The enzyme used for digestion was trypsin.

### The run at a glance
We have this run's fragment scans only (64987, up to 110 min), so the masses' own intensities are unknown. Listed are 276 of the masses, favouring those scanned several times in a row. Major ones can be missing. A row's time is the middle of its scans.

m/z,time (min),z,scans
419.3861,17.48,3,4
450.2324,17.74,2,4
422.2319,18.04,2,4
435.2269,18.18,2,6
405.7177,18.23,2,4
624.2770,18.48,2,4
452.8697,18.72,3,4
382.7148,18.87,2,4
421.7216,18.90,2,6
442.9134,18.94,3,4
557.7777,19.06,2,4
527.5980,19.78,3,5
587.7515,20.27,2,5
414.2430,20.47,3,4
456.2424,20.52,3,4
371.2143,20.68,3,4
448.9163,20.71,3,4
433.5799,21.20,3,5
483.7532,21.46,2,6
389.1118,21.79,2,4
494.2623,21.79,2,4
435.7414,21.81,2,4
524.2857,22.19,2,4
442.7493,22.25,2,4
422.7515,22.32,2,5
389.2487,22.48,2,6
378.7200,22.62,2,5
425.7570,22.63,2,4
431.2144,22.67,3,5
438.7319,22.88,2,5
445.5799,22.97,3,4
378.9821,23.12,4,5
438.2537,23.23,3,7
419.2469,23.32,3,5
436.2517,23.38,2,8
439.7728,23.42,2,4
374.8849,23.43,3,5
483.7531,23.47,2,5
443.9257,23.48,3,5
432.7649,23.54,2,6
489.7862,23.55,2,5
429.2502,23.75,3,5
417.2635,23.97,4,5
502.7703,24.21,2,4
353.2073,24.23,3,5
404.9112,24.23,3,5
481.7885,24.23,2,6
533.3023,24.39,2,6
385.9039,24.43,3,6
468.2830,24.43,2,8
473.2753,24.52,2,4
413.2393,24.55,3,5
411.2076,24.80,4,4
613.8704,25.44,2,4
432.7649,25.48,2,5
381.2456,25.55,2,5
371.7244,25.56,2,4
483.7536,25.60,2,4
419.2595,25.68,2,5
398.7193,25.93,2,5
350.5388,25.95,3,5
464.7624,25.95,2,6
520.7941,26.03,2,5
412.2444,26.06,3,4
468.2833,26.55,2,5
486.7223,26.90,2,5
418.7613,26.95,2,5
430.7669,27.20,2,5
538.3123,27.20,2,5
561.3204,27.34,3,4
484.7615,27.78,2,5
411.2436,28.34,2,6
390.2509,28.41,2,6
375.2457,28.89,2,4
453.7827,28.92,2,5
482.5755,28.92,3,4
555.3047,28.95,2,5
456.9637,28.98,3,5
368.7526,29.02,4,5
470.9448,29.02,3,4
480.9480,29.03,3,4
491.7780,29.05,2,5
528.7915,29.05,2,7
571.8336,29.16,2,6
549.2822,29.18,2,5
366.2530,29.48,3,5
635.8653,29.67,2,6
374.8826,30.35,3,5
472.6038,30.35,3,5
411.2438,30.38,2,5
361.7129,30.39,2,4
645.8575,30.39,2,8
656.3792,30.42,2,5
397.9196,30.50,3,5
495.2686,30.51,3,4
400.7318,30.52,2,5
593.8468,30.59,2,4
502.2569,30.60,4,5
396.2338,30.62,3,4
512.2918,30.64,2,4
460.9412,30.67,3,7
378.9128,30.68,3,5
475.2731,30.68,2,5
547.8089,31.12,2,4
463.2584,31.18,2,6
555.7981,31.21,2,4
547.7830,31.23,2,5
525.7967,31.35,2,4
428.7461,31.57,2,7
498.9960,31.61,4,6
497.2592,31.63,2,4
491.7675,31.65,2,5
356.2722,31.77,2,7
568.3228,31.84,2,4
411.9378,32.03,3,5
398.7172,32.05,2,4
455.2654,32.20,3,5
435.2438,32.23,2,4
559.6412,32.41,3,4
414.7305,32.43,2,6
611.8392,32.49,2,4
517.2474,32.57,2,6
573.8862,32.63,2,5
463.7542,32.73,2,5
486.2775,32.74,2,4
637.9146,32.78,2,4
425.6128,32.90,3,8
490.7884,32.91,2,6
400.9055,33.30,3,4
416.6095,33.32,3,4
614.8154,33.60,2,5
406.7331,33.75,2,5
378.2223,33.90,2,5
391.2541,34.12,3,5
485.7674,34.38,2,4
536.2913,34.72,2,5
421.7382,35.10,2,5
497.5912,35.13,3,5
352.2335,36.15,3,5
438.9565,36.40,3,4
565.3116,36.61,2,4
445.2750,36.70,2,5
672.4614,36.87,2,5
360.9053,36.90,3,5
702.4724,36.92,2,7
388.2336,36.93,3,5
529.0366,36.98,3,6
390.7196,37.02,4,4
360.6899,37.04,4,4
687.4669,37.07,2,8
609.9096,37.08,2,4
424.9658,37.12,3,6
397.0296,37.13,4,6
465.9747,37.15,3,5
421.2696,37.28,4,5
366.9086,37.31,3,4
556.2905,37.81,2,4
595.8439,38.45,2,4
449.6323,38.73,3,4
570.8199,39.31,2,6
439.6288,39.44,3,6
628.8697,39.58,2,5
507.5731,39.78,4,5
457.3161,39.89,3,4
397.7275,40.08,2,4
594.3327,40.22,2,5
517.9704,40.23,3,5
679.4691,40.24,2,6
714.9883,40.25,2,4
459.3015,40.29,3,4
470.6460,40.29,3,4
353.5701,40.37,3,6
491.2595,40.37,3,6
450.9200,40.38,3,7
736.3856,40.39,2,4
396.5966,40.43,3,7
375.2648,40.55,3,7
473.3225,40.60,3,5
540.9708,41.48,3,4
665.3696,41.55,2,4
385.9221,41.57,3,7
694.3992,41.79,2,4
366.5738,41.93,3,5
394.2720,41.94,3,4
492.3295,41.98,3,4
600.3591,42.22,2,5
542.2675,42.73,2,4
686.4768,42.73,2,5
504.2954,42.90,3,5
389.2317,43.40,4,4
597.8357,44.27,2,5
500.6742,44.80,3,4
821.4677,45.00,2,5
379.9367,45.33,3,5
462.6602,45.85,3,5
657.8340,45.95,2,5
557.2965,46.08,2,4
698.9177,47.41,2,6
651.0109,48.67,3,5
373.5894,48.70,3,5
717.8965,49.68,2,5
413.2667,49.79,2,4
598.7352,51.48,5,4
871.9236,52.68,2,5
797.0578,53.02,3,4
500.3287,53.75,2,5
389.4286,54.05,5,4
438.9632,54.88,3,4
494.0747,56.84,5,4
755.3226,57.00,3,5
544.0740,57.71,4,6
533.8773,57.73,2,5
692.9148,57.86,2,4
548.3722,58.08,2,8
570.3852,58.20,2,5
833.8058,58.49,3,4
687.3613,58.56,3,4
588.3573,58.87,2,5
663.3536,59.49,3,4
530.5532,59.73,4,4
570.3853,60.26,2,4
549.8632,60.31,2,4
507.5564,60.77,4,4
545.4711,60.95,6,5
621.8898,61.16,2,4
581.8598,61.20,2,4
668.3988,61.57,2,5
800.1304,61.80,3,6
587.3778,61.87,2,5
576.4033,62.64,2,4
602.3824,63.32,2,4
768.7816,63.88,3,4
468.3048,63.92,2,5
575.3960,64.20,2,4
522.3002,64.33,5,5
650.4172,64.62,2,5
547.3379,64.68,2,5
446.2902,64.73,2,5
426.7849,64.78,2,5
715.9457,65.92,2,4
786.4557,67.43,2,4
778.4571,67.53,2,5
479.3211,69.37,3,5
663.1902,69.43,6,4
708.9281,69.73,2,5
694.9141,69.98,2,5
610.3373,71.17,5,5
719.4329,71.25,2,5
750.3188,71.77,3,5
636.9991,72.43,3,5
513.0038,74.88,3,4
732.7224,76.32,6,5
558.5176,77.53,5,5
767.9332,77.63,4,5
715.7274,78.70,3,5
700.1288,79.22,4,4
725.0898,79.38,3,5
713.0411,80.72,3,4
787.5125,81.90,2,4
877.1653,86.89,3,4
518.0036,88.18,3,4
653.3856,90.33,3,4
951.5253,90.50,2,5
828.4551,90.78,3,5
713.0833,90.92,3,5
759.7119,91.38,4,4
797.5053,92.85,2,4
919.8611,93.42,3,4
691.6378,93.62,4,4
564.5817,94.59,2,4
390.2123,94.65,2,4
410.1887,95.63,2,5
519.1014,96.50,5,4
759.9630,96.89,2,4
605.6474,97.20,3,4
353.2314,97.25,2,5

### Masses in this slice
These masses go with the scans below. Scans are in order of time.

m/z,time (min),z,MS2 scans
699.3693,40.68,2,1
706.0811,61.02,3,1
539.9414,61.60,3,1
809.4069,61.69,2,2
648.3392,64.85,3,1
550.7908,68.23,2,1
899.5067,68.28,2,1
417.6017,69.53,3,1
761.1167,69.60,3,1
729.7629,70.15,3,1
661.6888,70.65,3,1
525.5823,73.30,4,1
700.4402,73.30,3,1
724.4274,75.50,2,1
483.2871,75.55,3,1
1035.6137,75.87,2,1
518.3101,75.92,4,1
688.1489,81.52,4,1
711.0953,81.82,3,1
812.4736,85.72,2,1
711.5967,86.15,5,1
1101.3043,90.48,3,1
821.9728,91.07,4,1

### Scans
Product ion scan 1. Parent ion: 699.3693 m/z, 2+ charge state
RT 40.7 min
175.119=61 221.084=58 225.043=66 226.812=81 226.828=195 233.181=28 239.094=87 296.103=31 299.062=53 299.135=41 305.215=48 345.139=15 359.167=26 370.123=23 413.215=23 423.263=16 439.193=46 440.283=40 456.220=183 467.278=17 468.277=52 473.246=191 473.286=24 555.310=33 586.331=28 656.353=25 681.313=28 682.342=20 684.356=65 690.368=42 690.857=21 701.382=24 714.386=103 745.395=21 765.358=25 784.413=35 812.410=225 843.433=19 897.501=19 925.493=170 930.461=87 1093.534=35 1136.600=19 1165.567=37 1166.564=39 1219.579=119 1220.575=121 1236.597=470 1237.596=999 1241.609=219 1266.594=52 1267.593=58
Possible sequences:
  [+304.2071]-YSEQIPNSR: 99%
Fragment assignments:
175.119 → y1+
299.135 → internal-PNS
305.215 → cleaved tag
345.139 → internal-SEQ
359.167 → y3-NH3+
413.215 → y7-H2O++
440.283 → a1+
456.220 → y4-NH3+
468.277 → b1+
473.246 → y4+
555.310 → b2+
586.331 → y5+
656.353 → a3+
684.356 → b3+
690.368 → p-H2O++
690.857 → p-NH3++
714.386 → y6+
784.413 → a4+
812.410 → b4+
843.433 → y7+
897.501 → a5+
925.493 → b5+
930.461 → y8+
1136.600 → b7+

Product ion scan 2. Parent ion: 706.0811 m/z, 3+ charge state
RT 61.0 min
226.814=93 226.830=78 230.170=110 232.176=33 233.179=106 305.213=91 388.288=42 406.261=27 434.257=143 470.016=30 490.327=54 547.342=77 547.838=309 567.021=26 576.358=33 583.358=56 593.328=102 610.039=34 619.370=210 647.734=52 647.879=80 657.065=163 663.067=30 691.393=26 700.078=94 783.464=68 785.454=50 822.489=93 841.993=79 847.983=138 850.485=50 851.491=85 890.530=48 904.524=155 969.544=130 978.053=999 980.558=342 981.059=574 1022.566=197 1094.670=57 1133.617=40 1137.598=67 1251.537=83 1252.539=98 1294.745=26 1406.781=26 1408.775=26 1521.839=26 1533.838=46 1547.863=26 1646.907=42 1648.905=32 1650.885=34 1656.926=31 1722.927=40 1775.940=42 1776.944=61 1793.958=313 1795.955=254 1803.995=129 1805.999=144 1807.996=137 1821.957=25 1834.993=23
Possible sequences:
  [+304.2071]-ELK[+304.2071]DAEK[+304.2071]ELE: 99%
Fragment assignments:
305.213 → cleaved tag
406.261 → a1+
434.257 → b1+
490.327 → b3++
547.342 → b2+
547.838 → b4++
583.358 → b5++
619.370 → internal-K[+304.2071]DA
647.879 → b6++
691.393 → internal-EK[+304.2071]E
700.078 → p-H2O+++
785.454 → y8++
822.489 → y4+
841.993 → y9++
1022.566 → y6+
1094.670 → b4+
1137.598 → y7+
1294.745 → b6+

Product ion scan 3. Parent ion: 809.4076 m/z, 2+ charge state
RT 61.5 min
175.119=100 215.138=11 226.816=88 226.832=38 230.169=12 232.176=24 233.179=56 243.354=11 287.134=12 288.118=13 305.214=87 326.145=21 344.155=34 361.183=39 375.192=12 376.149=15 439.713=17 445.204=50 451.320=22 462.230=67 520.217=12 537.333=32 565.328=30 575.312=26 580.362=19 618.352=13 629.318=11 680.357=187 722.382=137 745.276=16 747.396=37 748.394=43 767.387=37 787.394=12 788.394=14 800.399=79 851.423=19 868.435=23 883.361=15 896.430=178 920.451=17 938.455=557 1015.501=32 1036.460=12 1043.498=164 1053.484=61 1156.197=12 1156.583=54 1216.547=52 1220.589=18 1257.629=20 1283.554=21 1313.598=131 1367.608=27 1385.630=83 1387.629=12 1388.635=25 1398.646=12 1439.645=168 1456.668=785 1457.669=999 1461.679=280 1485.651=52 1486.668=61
Possible sequences:
  [+304.2071]-PYDSEFITGER: 99%
Fragment assignments:
175.119 → y1+
287.134 → y2-NH3+
288.118 → internal-TGE
305.214 → cleaved tag
344.155 → y3-NH3+
361.183 → y3+
445.204 → y4-NH3+
462.230 → y4+
537.333 → a2+
565.328 → b2+
575.312 → y5+
680.357 → b3+
722.382 → y6+
767.387 → b4+
800.399 → p-H2O++
851.423 → y7+
868.435 → a5+
896.430 → b5+
920.451 → y8-H2O+
938.455 → y8+
1015.501 → a6+
1036.460 → y9-NH3+
1043.498 → b6+
1053.484 → y9+
1156.583 → b7+
1216.547 → y10+
1257.629 → b8+

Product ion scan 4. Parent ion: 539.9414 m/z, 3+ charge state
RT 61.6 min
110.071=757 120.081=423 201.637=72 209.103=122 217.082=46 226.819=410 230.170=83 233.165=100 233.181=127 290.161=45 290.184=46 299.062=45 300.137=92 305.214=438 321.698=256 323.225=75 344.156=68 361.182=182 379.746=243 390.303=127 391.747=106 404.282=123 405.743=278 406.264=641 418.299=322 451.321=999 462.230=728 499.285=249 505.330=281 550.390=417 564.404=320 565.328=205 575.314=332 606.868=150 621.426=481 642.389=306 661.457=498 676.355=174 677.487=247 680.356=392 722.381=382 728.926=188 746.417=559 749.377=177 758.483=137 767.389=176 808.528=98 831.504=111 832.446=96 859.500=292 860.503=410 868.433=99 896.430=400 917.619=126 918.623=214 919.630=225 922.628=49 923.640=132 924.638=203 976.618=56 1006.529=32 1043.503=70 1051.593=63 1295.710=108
The same neutral mass as scan 3, at another charge and at about the same time. The peaks in common include scan 3's b3+, b4+, b5+, b6+, y3+, y4+, y5+ and y6+.
Possible sequences:
  [+304.2071]-PYDSEFITGER: 99%
Fragment assignments:
120.081 → immonium F
305.214 → cleaved tag
344.156 → y3-NH3+
361.182 → y3+
462.230 → y4+
565.328 → b2+
575.314 → y5+
680.356 → b3+
722.381 → y6+
749.377 → b4-H2O+
767.389 → b4+
868.433 → a5+
896.430 → b5+
1043.503 → b6+

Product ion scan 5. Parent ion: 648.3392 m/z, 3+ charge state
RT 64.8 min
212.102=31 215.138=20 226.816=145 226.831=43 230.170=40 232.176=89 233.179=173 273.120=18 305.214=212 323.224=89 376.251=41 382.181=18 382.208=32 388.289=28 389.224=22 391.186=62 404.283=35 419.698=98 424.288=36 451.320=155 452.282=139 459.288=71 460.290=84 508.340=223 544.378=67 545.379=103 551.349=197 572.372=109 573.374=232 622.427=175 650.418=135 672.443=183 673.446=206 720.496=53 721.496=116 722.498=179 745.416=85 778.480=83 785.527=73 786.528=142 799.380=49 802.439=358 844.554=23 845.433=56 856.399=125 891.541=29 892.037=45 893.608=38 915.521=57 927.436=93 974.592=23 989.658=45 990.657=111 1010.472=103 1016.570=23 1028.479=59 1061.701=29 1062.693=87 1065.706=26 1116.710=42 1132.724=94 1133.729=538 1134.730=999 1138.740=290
Possible sequences:
  [+304.2071]-YDDTGATLGAAVTIDR: 90%
Fragment assignments:
273.120 → y2-NH3+
305.214 → cleaved tag
745.416 → y7+
799.380 → b4+
802.439 → y8+
856.399 → b5+
915.521 → y9+
927.436 → b6+
1010.472 → b7-H2O+
1016.570 → y10+
1028.479 → b7+

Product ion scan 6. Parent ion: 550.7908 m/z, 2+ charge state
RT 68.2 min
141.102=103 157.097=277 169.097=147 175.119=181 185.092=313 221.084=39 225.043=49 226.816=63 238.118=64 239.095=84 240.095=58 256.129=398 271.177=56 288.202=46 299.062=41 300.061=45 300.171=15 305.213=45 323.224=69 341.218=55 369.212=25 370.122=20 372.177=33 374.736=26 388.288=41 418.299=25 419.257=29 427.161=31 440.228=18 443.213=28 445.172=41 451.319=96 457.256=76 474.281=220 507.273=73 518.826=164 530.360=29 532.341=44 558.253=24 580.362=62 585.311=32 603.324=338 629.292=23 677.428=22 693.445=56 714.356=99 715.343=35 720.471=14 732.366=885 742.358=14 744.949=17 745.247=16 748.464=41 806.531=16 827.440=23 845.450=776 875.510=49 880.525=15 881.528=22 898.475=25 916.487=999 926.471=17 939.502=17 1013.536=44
Possible sequences:
  SPAIEEWLR: 99%
Fragment assignments:
141.102 → internal-PA-CO
157.097 → a2+
169.097 → internal-PA
175.119 → y1+
185.092 → b2+
238.118 → b3-H2O+
256.129 → b3+
271.177 → y2-NH3+
288.202 → y2+
300.171 → internal-WL
341.218 → a4+
369.212 → b4+
372.177 → internal-IEE
427.161 → internal-EEW-H2O
443.213 → internal-AIEE
445.172 → internal-EEW
457.256 → y3-NH3+
474.281 → y3+
507.273 → y8++
558.253 → internal-IEEW
585.311 → y4-H2O+
603.324 → y4+
714.356 → y5-H2O+
715.343 → y5-NH3+
732.366 → y5+
827.440 → y6-H2O+
845.450 → y6+
898.475 → y7-H2O+
916.487 → y7+
1013.536 → y8+

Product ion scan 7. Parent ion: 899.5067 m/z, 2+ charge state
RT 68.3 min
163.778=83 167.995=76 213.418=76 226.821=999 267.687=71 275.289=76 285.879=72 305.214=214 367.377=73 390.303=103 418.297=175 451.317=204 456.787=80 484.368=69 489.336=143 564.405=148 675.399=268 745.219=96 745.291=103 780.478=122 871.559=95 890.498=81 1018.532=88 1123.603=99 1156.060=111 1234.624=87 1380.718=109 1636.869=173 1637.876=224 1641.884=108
Possible sequences:
  [+304.2071]-IAADIDDSELK[+304.2071]: 99%
Fragment assignments:
305.214 → cleaved tag
390.303 → a1+
418.297 → b1+
451.317 → y1+
489.336 → b2+
564.405 → y2+
675.399 → b4+
780.478 → y4+
890.498 → p-H2O++
1018.532 → b7+
1123.603 → y7+
1234.624 → b9+
1380.718 → y10+

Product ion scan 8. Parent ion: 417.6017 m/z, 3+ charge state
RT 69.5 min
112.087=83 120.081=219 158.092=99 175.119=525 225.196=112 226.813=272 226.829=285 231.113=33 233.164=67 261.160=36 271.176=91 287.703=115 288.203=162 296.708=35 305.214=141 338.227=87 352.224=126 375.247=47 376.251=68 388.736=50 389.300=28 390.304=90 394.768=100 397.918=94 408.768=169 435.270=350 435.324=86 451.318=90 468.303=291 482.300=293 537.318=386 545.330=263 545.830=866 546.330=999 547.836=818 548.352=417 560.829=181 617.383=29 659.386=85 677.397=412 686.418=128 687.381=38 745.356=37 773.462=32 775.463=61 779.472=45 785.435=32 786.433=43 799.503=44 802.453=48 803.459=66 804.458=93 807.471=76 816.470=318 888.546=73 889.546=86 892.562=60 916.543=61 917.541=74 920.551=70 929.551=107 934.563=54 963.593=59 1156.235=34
Possible sequences:
  [+304.2071]-LRELFLR: 98%
Fragment assignments:
112.087 → immonium R-NH3
120.081 → immonium F
158.092 → y1-NH3+
175.119 → y1+
271.176 → y2-NH3+
287.703 → b2++
288.203 → y2+
305.214 → cleaved tag
352.224 → b3++
390.304 → a1+
408.768 → b4++
435.270 → y3+
482.300 → b5++
548.352 → y4+
659.386 → y5-H2O+
677.397 → y5+
686.418 → b3-NH3+
799.503 → b4-NH3+
816.470 → y6-NH3+
963.593 → b5+

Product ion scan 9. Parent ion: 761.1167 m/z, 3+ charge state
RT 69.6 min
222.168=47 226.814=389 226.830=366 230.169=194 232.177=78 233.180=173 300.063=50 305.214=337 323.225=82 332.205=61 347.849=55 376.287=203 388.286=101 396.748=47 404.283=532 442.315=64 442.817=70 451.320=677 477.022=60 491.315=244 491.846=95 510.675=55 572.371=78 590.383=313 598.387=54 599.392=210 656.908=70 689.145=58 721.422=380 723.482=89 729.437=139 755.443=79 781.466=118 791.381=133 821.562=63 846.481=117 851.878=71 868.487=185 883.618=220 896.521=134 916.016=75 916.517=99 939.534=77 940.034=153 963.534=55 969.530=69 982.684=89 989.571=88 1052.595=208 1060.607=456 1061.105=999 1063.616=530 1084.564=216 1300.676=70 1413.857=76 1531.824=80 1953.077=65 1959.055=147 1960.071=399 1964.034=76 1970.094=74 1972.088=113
Possible sequences:
  [+304.2071]-VSVMFTDNTVK[+304.2071]K[+304.2071]: 99%
Fragment assignments:
305.214 → cleaved tag
376.287 → a1+
404.283 → b1+
442.315 → y2++
442.817 → y2++ isotope
451.320 → y1+
491.315 → b2+
491.846 → y3++
572.371 → b3-H2O+
590.383 → b3+
599.392 → y5++
656.908 → y6++
721.422 → b4+
755.443 → p-NH3+++
846.481 → y9++
868.487 → b5+
883.618 → y2+
916.016 → b11++
916.517 → b11++ isotope
939.534 → y11++
940.034 → y11++ isotope
969.530 → b6+
982.684 → y3+
1084.564 → b7+
1413.857 → y7+

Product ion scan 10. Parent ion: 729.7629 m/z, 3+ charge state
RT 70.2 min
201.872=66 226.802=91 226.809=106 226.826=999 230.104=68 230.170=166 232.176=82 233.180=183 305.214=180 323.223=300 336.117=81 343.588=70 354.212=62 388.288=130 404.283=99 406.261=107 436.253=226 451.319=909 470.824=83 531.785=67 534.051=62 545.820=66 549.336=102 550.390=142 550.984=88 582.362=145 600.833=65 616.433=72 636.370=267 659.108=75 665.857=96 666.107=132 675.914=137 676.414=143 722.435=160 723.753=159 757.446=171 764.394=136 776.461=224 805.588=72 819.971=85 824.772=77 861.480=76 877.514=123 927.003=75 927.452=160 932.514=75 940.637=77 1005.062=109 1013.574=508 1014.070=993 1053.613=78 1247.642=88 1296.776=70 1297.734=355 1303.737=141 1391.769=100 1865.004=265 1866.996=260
Possible sequences:
  [+304.2071]-MLSPQAWEGK[+304.2071]K[+304.2071]: 99%
Fragment assignments:
305.214 → cleaved tag
436.253 → b1+
451.319 → y1+
470.824 → y3++
549.336 → b2+
636.370 → b3+
723.753 → p-H2O+++
776.461 → y8++
819.971 → y9++
861.480 → b5+
932.514 → b6+
940.637 → y3+
1247.642 → b8+

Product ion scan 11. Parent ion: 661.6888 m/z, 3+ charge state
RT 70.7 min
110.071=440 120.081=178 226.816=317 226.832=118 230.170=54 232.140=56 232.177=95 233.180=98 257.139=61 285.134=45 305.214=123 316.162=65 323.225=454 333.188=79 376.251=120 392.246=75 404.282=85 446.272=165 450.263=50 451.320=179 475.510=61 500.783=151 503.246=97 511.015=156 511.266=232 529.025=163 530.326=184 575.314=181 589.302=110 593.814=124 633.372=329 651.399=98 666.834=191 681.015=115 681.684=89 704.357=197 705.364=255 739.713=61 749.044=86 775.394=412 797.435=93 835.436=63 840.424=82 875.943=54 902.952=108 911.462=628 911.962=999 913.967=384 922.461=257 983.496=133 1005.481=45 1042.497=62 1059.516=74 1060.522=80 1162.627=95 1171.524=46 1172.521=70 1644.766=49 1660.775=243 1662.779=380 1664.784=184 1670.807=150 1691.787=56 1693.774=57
Possible sequences:
  [+304.2071]-SLYEADLVDEAK[+304.2071] + a sodium ion in place of a proton (+21.982 Da) (site open): 35%
Fragment assignments:
305.214 → cleaved tag
392.246 → b1+
451.320 → y1+
500.783 → y6++
593.814 → y8++
651.399 → y3+
797.435 → b4+
983.496 → b6+

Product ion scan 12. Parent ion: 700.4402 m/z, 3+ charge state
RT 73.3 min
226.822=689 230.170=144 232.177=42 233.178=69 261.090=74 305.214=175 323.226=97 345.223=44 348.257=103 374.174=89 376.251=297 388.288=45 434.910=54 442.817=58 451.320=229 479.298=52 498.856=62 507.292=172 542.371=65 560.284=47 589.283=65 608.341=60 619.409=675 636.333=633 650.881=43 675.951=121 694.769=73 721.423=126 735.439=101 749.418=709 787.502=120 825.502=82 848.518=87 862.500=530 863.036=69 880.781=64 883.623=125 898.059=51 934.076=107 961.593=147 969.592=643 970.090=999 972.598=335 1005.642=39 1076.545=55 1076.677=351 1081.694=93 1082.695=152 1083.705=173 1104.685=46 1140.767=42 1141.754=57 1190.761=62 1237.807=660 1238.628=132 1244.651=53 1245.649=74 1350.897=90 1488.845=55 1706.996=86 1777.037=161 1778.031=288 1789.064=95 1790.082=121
Possible sequences:
  [+304.2071]-AMEILPGSLK[+304.2071]K[+304.2071]: 99%
Fragment assignments:
261.090 → internal-ME
305.214 → cleaved tag
348.257 → a1+
374.174 → internal-MEI
376.251 → b1+
451.320 → y1+
479.298 → a2+
498.856 → y3++
507.292 → b2+
542.371 → y4++
608.341 → a3+
619.409 → y6++
636.333 → b3+
675.951 → y7++
694.769 → p-NH3+++
721.423 → a4+
749.418 → b4+
787.502 → internal-PGSLK[+304.2071]
862.500 → b5+
883.623 → y2+
1140.767 → y5+
1237.807 → y6+
1350.897 → y7+

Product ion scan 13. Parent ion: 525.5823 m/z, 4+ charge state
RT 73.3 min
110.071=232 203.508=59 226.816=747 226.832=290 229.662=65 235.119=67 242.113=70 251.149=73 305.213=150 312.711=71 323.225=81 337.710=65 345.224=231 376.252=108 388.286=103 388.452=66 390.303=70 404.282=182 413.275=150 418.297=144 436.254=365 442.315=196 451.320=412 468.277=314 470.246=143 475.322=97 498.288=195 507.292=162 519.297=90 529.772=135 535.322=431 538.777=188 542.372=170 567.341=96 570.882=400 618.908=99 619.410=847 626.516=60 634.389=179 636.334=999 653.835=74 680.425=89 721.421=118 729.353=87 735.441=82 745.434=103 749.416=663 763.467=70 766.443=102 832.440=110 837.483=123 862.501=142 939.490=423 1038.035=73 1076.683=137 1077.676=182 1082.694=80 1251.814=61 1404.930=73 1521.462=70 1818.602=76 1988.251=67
The same neutral mass as scan 12, in a different charge state and at about the same time. Recurring here: that scan's b1+, b2+, b3+, b4+, b5+, y1+, y4++ and y6++.
Possible sequences:
  [+304.2071]-AMEILPGSLK[+304.2071]K[+304.2071]: 99%
Fragment assignments:
242.113 → internal-PGS
305.213 → cleaved tag
376.252 → b1+
413.275 → y6+++
442.315 → y2++
451.320 → y1+
507.292 → b2+
542.372 → y4++
570.882 → y5++
619.410 → y6++
636.334 → b3+
721.421 → a4+
749.416 → b4+
862.501 → b5+

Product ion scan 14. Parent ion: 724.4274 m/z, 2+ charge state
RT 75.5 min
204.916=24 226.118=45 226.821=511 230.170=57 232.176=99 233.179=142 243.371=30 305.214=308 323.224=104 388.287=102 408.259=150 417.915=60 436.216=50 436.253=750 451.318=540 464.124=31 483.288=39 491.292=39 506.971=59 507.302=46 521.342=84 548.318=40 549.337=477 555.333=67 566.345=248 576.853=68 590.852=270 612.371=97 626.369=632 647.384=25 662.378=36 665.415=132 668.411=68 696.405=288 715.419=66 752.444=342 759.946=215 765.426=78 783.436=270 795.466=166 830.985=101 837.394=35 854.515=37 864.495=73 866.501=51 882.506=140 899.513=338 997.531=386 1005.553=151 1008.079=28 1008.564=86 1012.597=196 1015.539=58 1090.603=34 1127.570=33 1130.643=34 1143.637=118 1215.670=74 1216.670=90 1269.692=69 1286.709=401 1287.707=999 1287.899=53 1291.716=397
Possible sequences:
  [+304.2071]-MIFSVDK[+304.2071]: 99%
Fragment assignments:
305.214 → cleaved tag
408.259 → a1+
436.253 → b1+
451.318 → y1+
521.342 → a2+
549.337 → b2+
566.345 → y2+
665.415 → y3+
668.411 → a3+
696.405 → b3+
715.419 → p-H2O++
752.444 → y4+
765.426 → b4-H2O+
783.436 → b4+
854.515 → a5+
864.495 → b5-H2O+
882.506 → b5+
899.513 → y5+
997.531 → b6+
1012.597 → y6+

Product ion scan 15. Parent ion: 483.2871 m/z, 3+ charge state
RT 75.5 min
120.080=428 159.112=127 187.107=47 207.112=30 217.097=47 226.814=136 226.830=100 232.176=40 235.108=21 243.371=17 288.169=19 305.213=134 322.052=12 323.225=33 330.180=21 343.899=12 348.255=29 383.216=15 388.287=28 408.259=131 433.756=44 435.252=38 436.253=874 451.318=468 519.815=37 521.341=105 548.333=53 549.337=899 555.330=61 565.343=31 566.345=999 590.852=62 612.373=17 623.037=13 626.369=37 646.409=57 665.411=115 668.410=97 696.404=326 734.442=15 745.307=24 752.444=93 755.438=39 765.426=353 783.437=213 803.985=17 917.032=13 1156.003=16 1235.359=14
Same neutral mass as scan 14, at another charge and at about the same time. The peaks in common include that scan's b1+, b2+, b3+, b4+, y1+, y2+, y3+ and y4+.
Possible sequences:
  [+304.2071]-MIFSVDK[+304.2071]: 99%
Fragment assignments:
120.080 → immonium F
159.112 → internal-SV-CO
187.107 → internal-SV
207.112 → internal-FS-CO
217.097 → internal-FS-H2O
235.108 → internal-FS
305.213 → cleaved tag
408.259 → a1+
436.253 → b1+
451.318 → y1+
521.341 → a2+
548.333 → y2-H2O+
549.337 → b2+
566.345 → y2+
665.411 → y3+
668.410 → a3+
696.404 → b3+
752.444 → y4+
755.438 → a4+
765.426 → b4-H2O+
783.437 → b4+

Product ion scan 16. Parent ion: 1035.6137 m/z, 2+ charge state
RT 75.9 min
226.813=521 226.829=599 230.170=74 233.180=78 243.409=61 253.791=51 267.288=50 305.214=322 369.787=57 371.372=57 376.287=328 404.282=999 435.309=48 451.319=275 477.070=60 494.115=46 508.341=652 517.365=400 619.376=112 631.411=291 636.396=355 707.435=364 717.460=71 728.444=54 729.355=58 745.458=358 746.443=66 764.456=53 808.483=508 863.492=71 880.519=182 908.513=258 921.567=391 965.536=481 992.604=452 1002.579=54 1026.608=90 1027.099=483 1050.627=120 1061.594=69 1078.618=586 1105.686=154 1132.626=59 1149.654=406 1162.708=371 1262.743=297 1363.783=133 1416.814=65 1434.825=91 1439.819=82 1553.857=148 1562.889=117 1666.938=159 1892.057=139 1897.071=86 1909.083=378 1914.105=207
Possible sequences:
  [+304.2071]-VLNNYGIALTAQGK[+304.2071]: 99%
Fragment assignments:
305.214 → cleaved tag
376.287 → a1+
404.282 → b1+
451.319 → y1+
508.341 → y2+
517.365 → b2+
619.376 → y3-NH3+
631.411 → b3+
636.396 → y3+
707.435 → y4+
717.460 → a4+
745.458 → b4+
808.483 → y5+
880.519 → a5+
908.513 → b5+
921.567 → y6+
965.536 → b6+
992.604 → y7+
1026.608 → p-H2O++
1027.099 → p-NH3++
1050.627 → a7+
1061.594 → b7-NH3+
1078.618 → b7+
1105.686 → y8+
1132.626 → b8-NH3+
1149.654 → b8+
1162.708 → y9+
1262.743 → b9+
1363.783 → b10+
1416.814 → b11-H2O+
1434.825 → b11+
1439.819 → y11+
1553.857 → y12+
1562.889 → b12+
1666.938 → y13+

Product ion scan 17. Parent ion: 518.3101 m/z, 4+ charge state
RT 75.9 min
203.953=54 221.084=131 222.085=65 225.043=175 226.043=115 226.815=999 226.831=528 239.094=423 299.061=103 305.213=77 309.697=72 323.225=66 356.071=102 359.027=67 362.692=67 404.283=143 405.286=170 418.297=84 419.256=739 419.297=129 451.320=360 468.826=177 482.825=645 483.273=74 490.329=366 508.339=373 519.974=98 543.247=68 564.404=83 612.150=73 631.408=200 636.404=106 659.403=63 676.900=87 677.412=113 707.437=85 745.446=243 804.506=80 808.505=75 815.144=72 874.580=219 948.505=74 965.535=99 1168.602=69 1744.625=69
Same neutral mass as scan 16, at another charge and at about the same time. Shared peaks include scan 16's b1+, b3+, b4+, b6+, y1+, y2+, y3+ and y4+.
Possible sequences:
  [+304.2071]-VLNNYGIALTAQGK[+304.2071]: 99%
Fragment assignments:
305.213 → cleaved tag
404.283 → b1+
451.320 → y1+
490.329 → y2-H2O+
508.339 → y2+
631.408 → b3+
636.404 → y3+
707.437 → y4+
745.446 → b4+
948.505 → b6-NH3+
965.535 → b6+

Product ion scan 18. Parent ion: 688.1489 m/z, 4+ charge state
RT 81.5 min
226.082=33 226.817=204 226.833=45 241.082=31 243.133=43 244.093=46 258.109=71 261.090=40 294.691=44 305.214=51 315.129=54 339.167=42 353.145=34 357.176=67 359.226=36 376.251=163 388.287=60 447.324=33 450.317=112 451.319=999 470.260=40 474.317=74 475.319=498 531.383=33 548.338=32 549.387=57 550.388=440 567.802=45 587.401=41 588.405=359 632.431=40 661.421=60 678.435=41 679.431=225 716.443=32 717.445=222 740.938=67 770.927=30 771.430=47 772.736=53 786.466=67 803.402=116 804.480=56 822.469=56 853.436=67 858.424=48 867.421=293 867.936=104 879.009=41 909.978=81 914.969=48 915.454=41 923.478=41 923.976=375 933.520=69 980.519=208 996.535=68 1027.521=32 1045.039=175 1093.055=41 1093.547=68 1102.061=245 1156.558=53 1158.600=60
Possible sequences:
  [+304.2071]-LITWDDK[+304.2071]YLYLEHK[+304.2071]: 99%
Fragment assignments:
294.691 → y2++
305.214 → cleaved tag
451.319 → y1+
531.383 → b2+
632.431 → b3+
740.938 → b7++
822.469 → b8++
879.009 → b9++
Further peaks fit a co-eluting peptide: [+304.2071]-AVIESENSAERDQLLENLQEGMEVK[+304.2071], charge 5, m/z 688.76; its peaks: b2+ 475.319, y2+ 550.388, b3+ 588.405, y3+ 679.431, b4+ 717.445, b5+ 804.480, b6+ 933.520, y6+ 996.535

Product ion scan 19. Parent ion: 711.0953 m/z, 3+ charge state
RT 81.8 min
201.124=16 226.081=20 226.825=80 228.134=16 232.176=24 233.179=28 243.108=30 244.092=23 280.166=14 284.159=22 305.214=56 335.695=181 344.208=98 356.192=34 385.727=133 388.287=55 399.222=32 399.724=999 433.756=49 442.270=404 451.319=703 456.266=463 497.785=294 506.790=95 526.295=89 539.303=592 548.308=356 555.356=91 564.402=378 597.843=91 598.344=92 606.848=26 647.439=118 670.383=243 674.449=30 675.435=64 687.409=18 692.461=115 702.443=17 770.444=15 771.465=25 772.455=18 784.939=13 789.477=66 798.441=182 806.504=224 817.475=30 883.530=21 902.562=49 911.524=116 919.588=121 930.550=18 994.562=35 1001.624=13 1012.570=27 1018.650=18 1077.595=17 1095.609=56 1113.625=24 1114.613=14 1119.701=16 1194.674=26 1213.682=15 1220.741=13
Possible sequences:
  [+304.2071]-HIDQITTVLNQLK[+304.2071]: 99%
Fragment assignments:
201.124 → internal-TV
228.134 → internal-LN
243.108 → internal-NQ
244.092 → internal-DQ
305.214 → cleaved tag
335.695 → b3++
356.192 → internal-LNQ
399.724 → b4++
442.270 → b1+
451.319 → y1+
456.266 → b5++
497.785 → b6-H2O++
506.790 → b6++
548.308 → b7-H2O++
555.356 → b2+
564.402 → y2+
597.843 → b8-H2O++
598.344 → b8-H2O++ isotope
606.848 → b8++
670.383 → b3+
674.449 → y3-H2O+
675.435 → y3-NH3+
692.461 → y3+
770.444 → a4+
789.477 → y4-NH3+
798.441 → b4+
806.504 → y4+
883.530 → a5+
902.562 → y5-NH3+
911.524 → b5+
919.588 → y5+
994.562 → b6-H2O+
1001.624 → y6-NH3+
1012.570 → b6+
1018.650 → y6+
1095.609 → b7-H2O+
1113.625 → b7+
1119.701 → y7+
1194.674 → b8-H2O+
1220.741 → y8+

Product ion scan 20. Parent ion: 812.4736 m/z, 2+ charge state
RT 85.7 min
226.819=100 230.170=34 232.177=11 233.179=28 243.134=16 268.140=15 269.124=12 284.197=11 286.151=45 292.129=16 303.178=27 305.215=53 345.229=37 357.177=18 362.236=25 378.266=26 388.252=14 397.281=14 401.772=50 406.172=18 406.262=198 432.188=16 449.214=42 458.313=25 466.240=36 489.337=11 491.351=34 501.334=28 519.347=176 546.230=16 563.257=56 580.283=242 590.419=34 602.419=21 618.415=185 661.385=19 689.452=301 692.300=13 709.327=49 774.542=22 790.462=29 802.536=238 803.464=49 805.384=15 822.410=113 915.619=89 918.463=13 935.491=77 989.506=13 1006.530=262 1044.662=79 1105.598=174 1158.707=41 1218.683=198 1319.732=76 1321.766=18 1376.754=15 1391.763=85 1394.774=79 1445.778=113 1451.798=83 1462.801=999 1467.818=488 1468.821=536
Possible sequences:
  [+304.2071]-TLVAILENYQR: 99%
Fragment assignments:
243.134 → internal-LE
284.197 → internal-LVA
286.151 → y2-NH3+
292.129 → internal-YQ
303.178 → y2+
305.215 → cleaved tag
357.177 → internal-LEN
378.266 → a1+
397.281 → internal-LVAI
406.172 → internal-NYQ
406.262 → b1+
449.214 → y3-NH3+
466.240 → y3+
491.351 → a2+
501.334 → b2-H2O+
519.347 → b2+
563.257 → y4-NH3+
580.283 → y4+
590.419 → a3+
618.415 → b3+
689.452 → b4+
692.300 → y5-NH3+
709.327 → y5+
774.542 → a5+
802.536 → b5+
803.464 → p-H2O++
805.384 → y6-NH3+
822.410 → y6+
915.619 → b6+
918.463 → y7-NH3+
935.491 → y7+
989.506 → y8-NH3+
1006.530 → y8+
1044.662 → b7+
1105.598 → y9+
1158.707 → b8+
1218.683 → y10+
1321.766 → b9+

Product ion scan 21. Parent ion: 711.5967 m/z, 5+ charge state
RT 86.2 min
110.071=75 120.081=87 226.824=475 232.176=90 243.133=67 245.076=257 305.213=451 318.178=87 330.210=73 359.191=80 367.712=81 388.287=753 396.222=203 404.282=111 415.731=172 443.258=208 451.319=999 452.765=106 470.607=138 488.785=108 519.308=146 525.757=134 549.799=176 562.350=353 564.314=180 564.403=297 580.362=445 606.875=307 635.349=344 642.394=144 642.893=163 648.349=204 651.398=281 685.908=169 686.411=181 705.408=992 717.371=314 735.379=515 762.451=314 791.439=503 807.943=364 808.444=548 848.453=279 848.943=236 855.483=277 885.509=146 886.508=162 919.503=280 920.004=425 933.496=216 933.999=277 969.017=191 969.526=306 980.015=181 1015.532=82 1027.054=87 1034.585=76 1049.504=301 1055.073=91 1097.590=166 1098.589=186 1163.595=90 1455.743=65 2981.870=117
Possible sequences:
  [+304.2071]-VDESLEK[+304.2071]LADEVDESAK[+304.2071]EAEK[+304.2071] via the M+3 peak: 99%
Fragment assignments:
305.213 → cleaved tag
404.282 → b1+
451.319 → y1+
519.308 → b2+
562.350 → y2-H2O+
580.362 → y2+
606.875 → y5++
642.394 → y6++
642.893 → y6++ isotope
648.349 → b3+
651.398 → y3+
685.908 → y7++
686.411 → y7++ isotope
705.408 → b7++
717.371 → b4-H2O+
735.379 → b4+
807.943 → y9++
808.444 → y9++ isotope
919.503 → b11++
920.004 → b11++ isotope

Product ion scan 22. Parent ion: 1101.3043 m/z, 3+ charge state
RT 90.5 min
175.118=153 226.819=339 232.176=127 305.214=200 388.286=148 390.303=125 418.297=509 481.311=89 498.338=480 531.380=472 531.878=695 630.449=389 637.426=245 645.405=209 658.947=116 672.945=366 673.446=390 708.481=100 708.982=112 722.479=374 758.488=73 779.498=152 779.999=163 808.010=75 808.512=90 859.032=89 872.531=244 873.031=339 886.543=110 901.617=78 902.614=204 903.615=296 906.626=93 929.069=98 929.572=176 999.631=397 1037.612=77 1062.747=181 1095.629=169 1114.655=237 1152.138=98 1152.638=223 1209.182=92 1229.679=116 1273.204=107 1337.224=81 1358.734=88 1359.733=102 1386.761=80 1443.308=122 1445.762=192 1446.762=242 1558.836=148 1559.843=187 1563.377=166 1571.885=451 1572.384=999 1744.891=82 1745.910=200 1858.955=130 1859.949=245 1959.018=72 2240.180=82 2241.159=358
Possible sequences:
  [+304.2071]-LIVK[+304.2071]PNAVNGELSEDDIQLFPLLR: 99%
Fragment assignments:
175.118 → y1+
305.214 → cleaved tag
390.303 → a1+
418.297 → b1+
481.311 → y4-NH3+
498.338 → y4+
531.380 → b2+
531.878 → b4++
630.449 → b3+
637.426 → b6++
645.405 → y5+
672.945 → b7++
673.446 → b7++ isotope
722.479 → b8++
758.488 → y6+
779.498 → b9++
779.999 → b9++ isotope
808.010 → b10++
808.512 → b10++ isotope
872.531 → b11++
873.031 → b11++ isotope
886.543 → y7+
929.069 → b12++
929.572 → b12++ isotope
999.631 → y8+
1062.747 → b4+
1095.629 → p-NH3+++
1114.655 → y9+
1152.138 → b16++
1152.638 → b16++ isotope
1229.679 → y10+
1358.734 → y11+
1359.733 → y11+ isotope
1445.762 → y12+
1446.762 → y12+ isotope
1558.836 → y13+
1559.843 → y13+ isotope
1744.891 → y15+
1858.955 → y16+
1859.949 → y16+ isotope

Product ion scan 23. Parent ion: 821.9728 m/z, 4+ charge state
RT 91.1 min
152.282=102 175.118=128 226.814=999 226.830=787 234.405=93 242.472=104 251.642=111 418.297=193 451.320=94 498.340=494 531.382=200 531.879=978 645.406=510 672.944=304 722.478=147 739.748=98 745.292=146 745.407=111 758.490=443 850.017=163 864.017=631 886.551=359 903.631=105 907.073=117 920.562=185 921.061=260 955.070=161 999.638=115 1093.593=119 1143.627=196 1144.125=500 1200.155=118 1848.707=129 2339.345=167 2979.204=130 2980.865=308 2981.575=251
Against scan 22, the neutral mass is about 17.03 Da lighter. The peaks in common include scan 22's b7++, b8++, y1+, y4+, y5+, y6+, y7+ and y8+. Shifted by that mass, divided by the ion's charge: scan 22's b11++ to 864.017, b12++ to 920.562, b16++ to 1143.627.
Possible sequences:
  [+304.2071]-LIVK[+304.2071]PNAVN[-17.0265]GELSEDDIQLFPLLR: 70%
Fragment assignments:
175.118 → y1+
418.297 → b1+
498.340 → y4+
531.382 → b2+
531.879 → b4++
645.406 → y5+
672.944 → b7++
722.478 → b8++
758.490 → y6+
864.017 → b11++
886.551 → y7+
920.562 → b12++
921.061 → b12++ isotope
955.070 → b13-H2O++
999.638 → y8+
1143.627 → b16++
1144.125 → b16++ isotope

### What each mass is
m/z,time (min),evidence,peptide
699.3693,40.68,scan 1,[+304.2071]-YSEQIPNSR
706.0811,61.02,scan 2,[+304.2071]-ELK[+304.2071]DAEK[+304.2071]ELE
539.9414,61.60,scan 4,[+304.2071]-PYDSEFITGER
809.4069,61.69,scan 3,[+304.2071]-PYDSEFITGER
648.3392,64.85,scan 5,[+304.2071]-YDDTGATLGAAVTIDR
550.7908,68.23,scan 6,SPAIEEWLR
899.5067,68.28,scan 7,[+304.2071]-IAADIDDSELK[+304.2071]
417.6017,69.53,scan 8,[+304.2071]-LRELFLR
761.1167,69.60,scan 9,[+304.2071]-VSVMFTDNTVK[+304.2071]K[+304.2071]
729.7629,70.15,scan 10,[+304.2071]-MLSPQAWEGK[+304.2071]K[+304.2071]
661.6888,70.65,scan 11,[+304.2071]-SLYEADLVDEAK[+304.2071] with a sodium ion in place of a proton (+21.982 Da) (unlocalised) (only a guess)
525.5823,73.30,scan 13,[+304.2071]-AMEILPGSLK[+304.2071]K[+304.2071]
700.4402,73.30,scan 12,[+304.2071]-AMEILPGSLK[+304.2071]K[+304.2071]
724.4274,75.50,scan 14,[+304.2071]-MIFSVDK[+304.2071]
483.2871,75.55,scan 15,[+304.2071]-MIFSVDK[+304.2071]
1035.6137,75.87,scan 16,[+304.2071]-VLNNYGIALTAQGK[+304.2071]
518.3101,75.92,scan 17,[+304.2071]-VLNNYGIALTAQGK[+304.2071]
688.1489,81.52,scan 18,[+304.2071]-LITWDDK[+304.2071]YLYLEHK[+304.2071]
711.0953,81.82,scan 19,[+304.2071]-HIDQITTVLNQLK[+304.2071]
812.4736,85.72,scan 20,[+304.2071]-TLVAILENYQR
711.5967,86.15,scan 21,[+304.2071]-VDESLEK[+304.2071]LADEVDESAK[+304.2071]EAEK[+304.2071] via the M+3 peak
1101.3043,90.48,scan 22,[+304.2071]-LIVK[+304.2071]PNAVNGELSEDDIQLFPLLR
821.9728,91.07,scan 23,[+304.2071]-LIVK[+304.2071]PNAVN[-17.0265]GELSEDDIQLFPLLR (uncertain)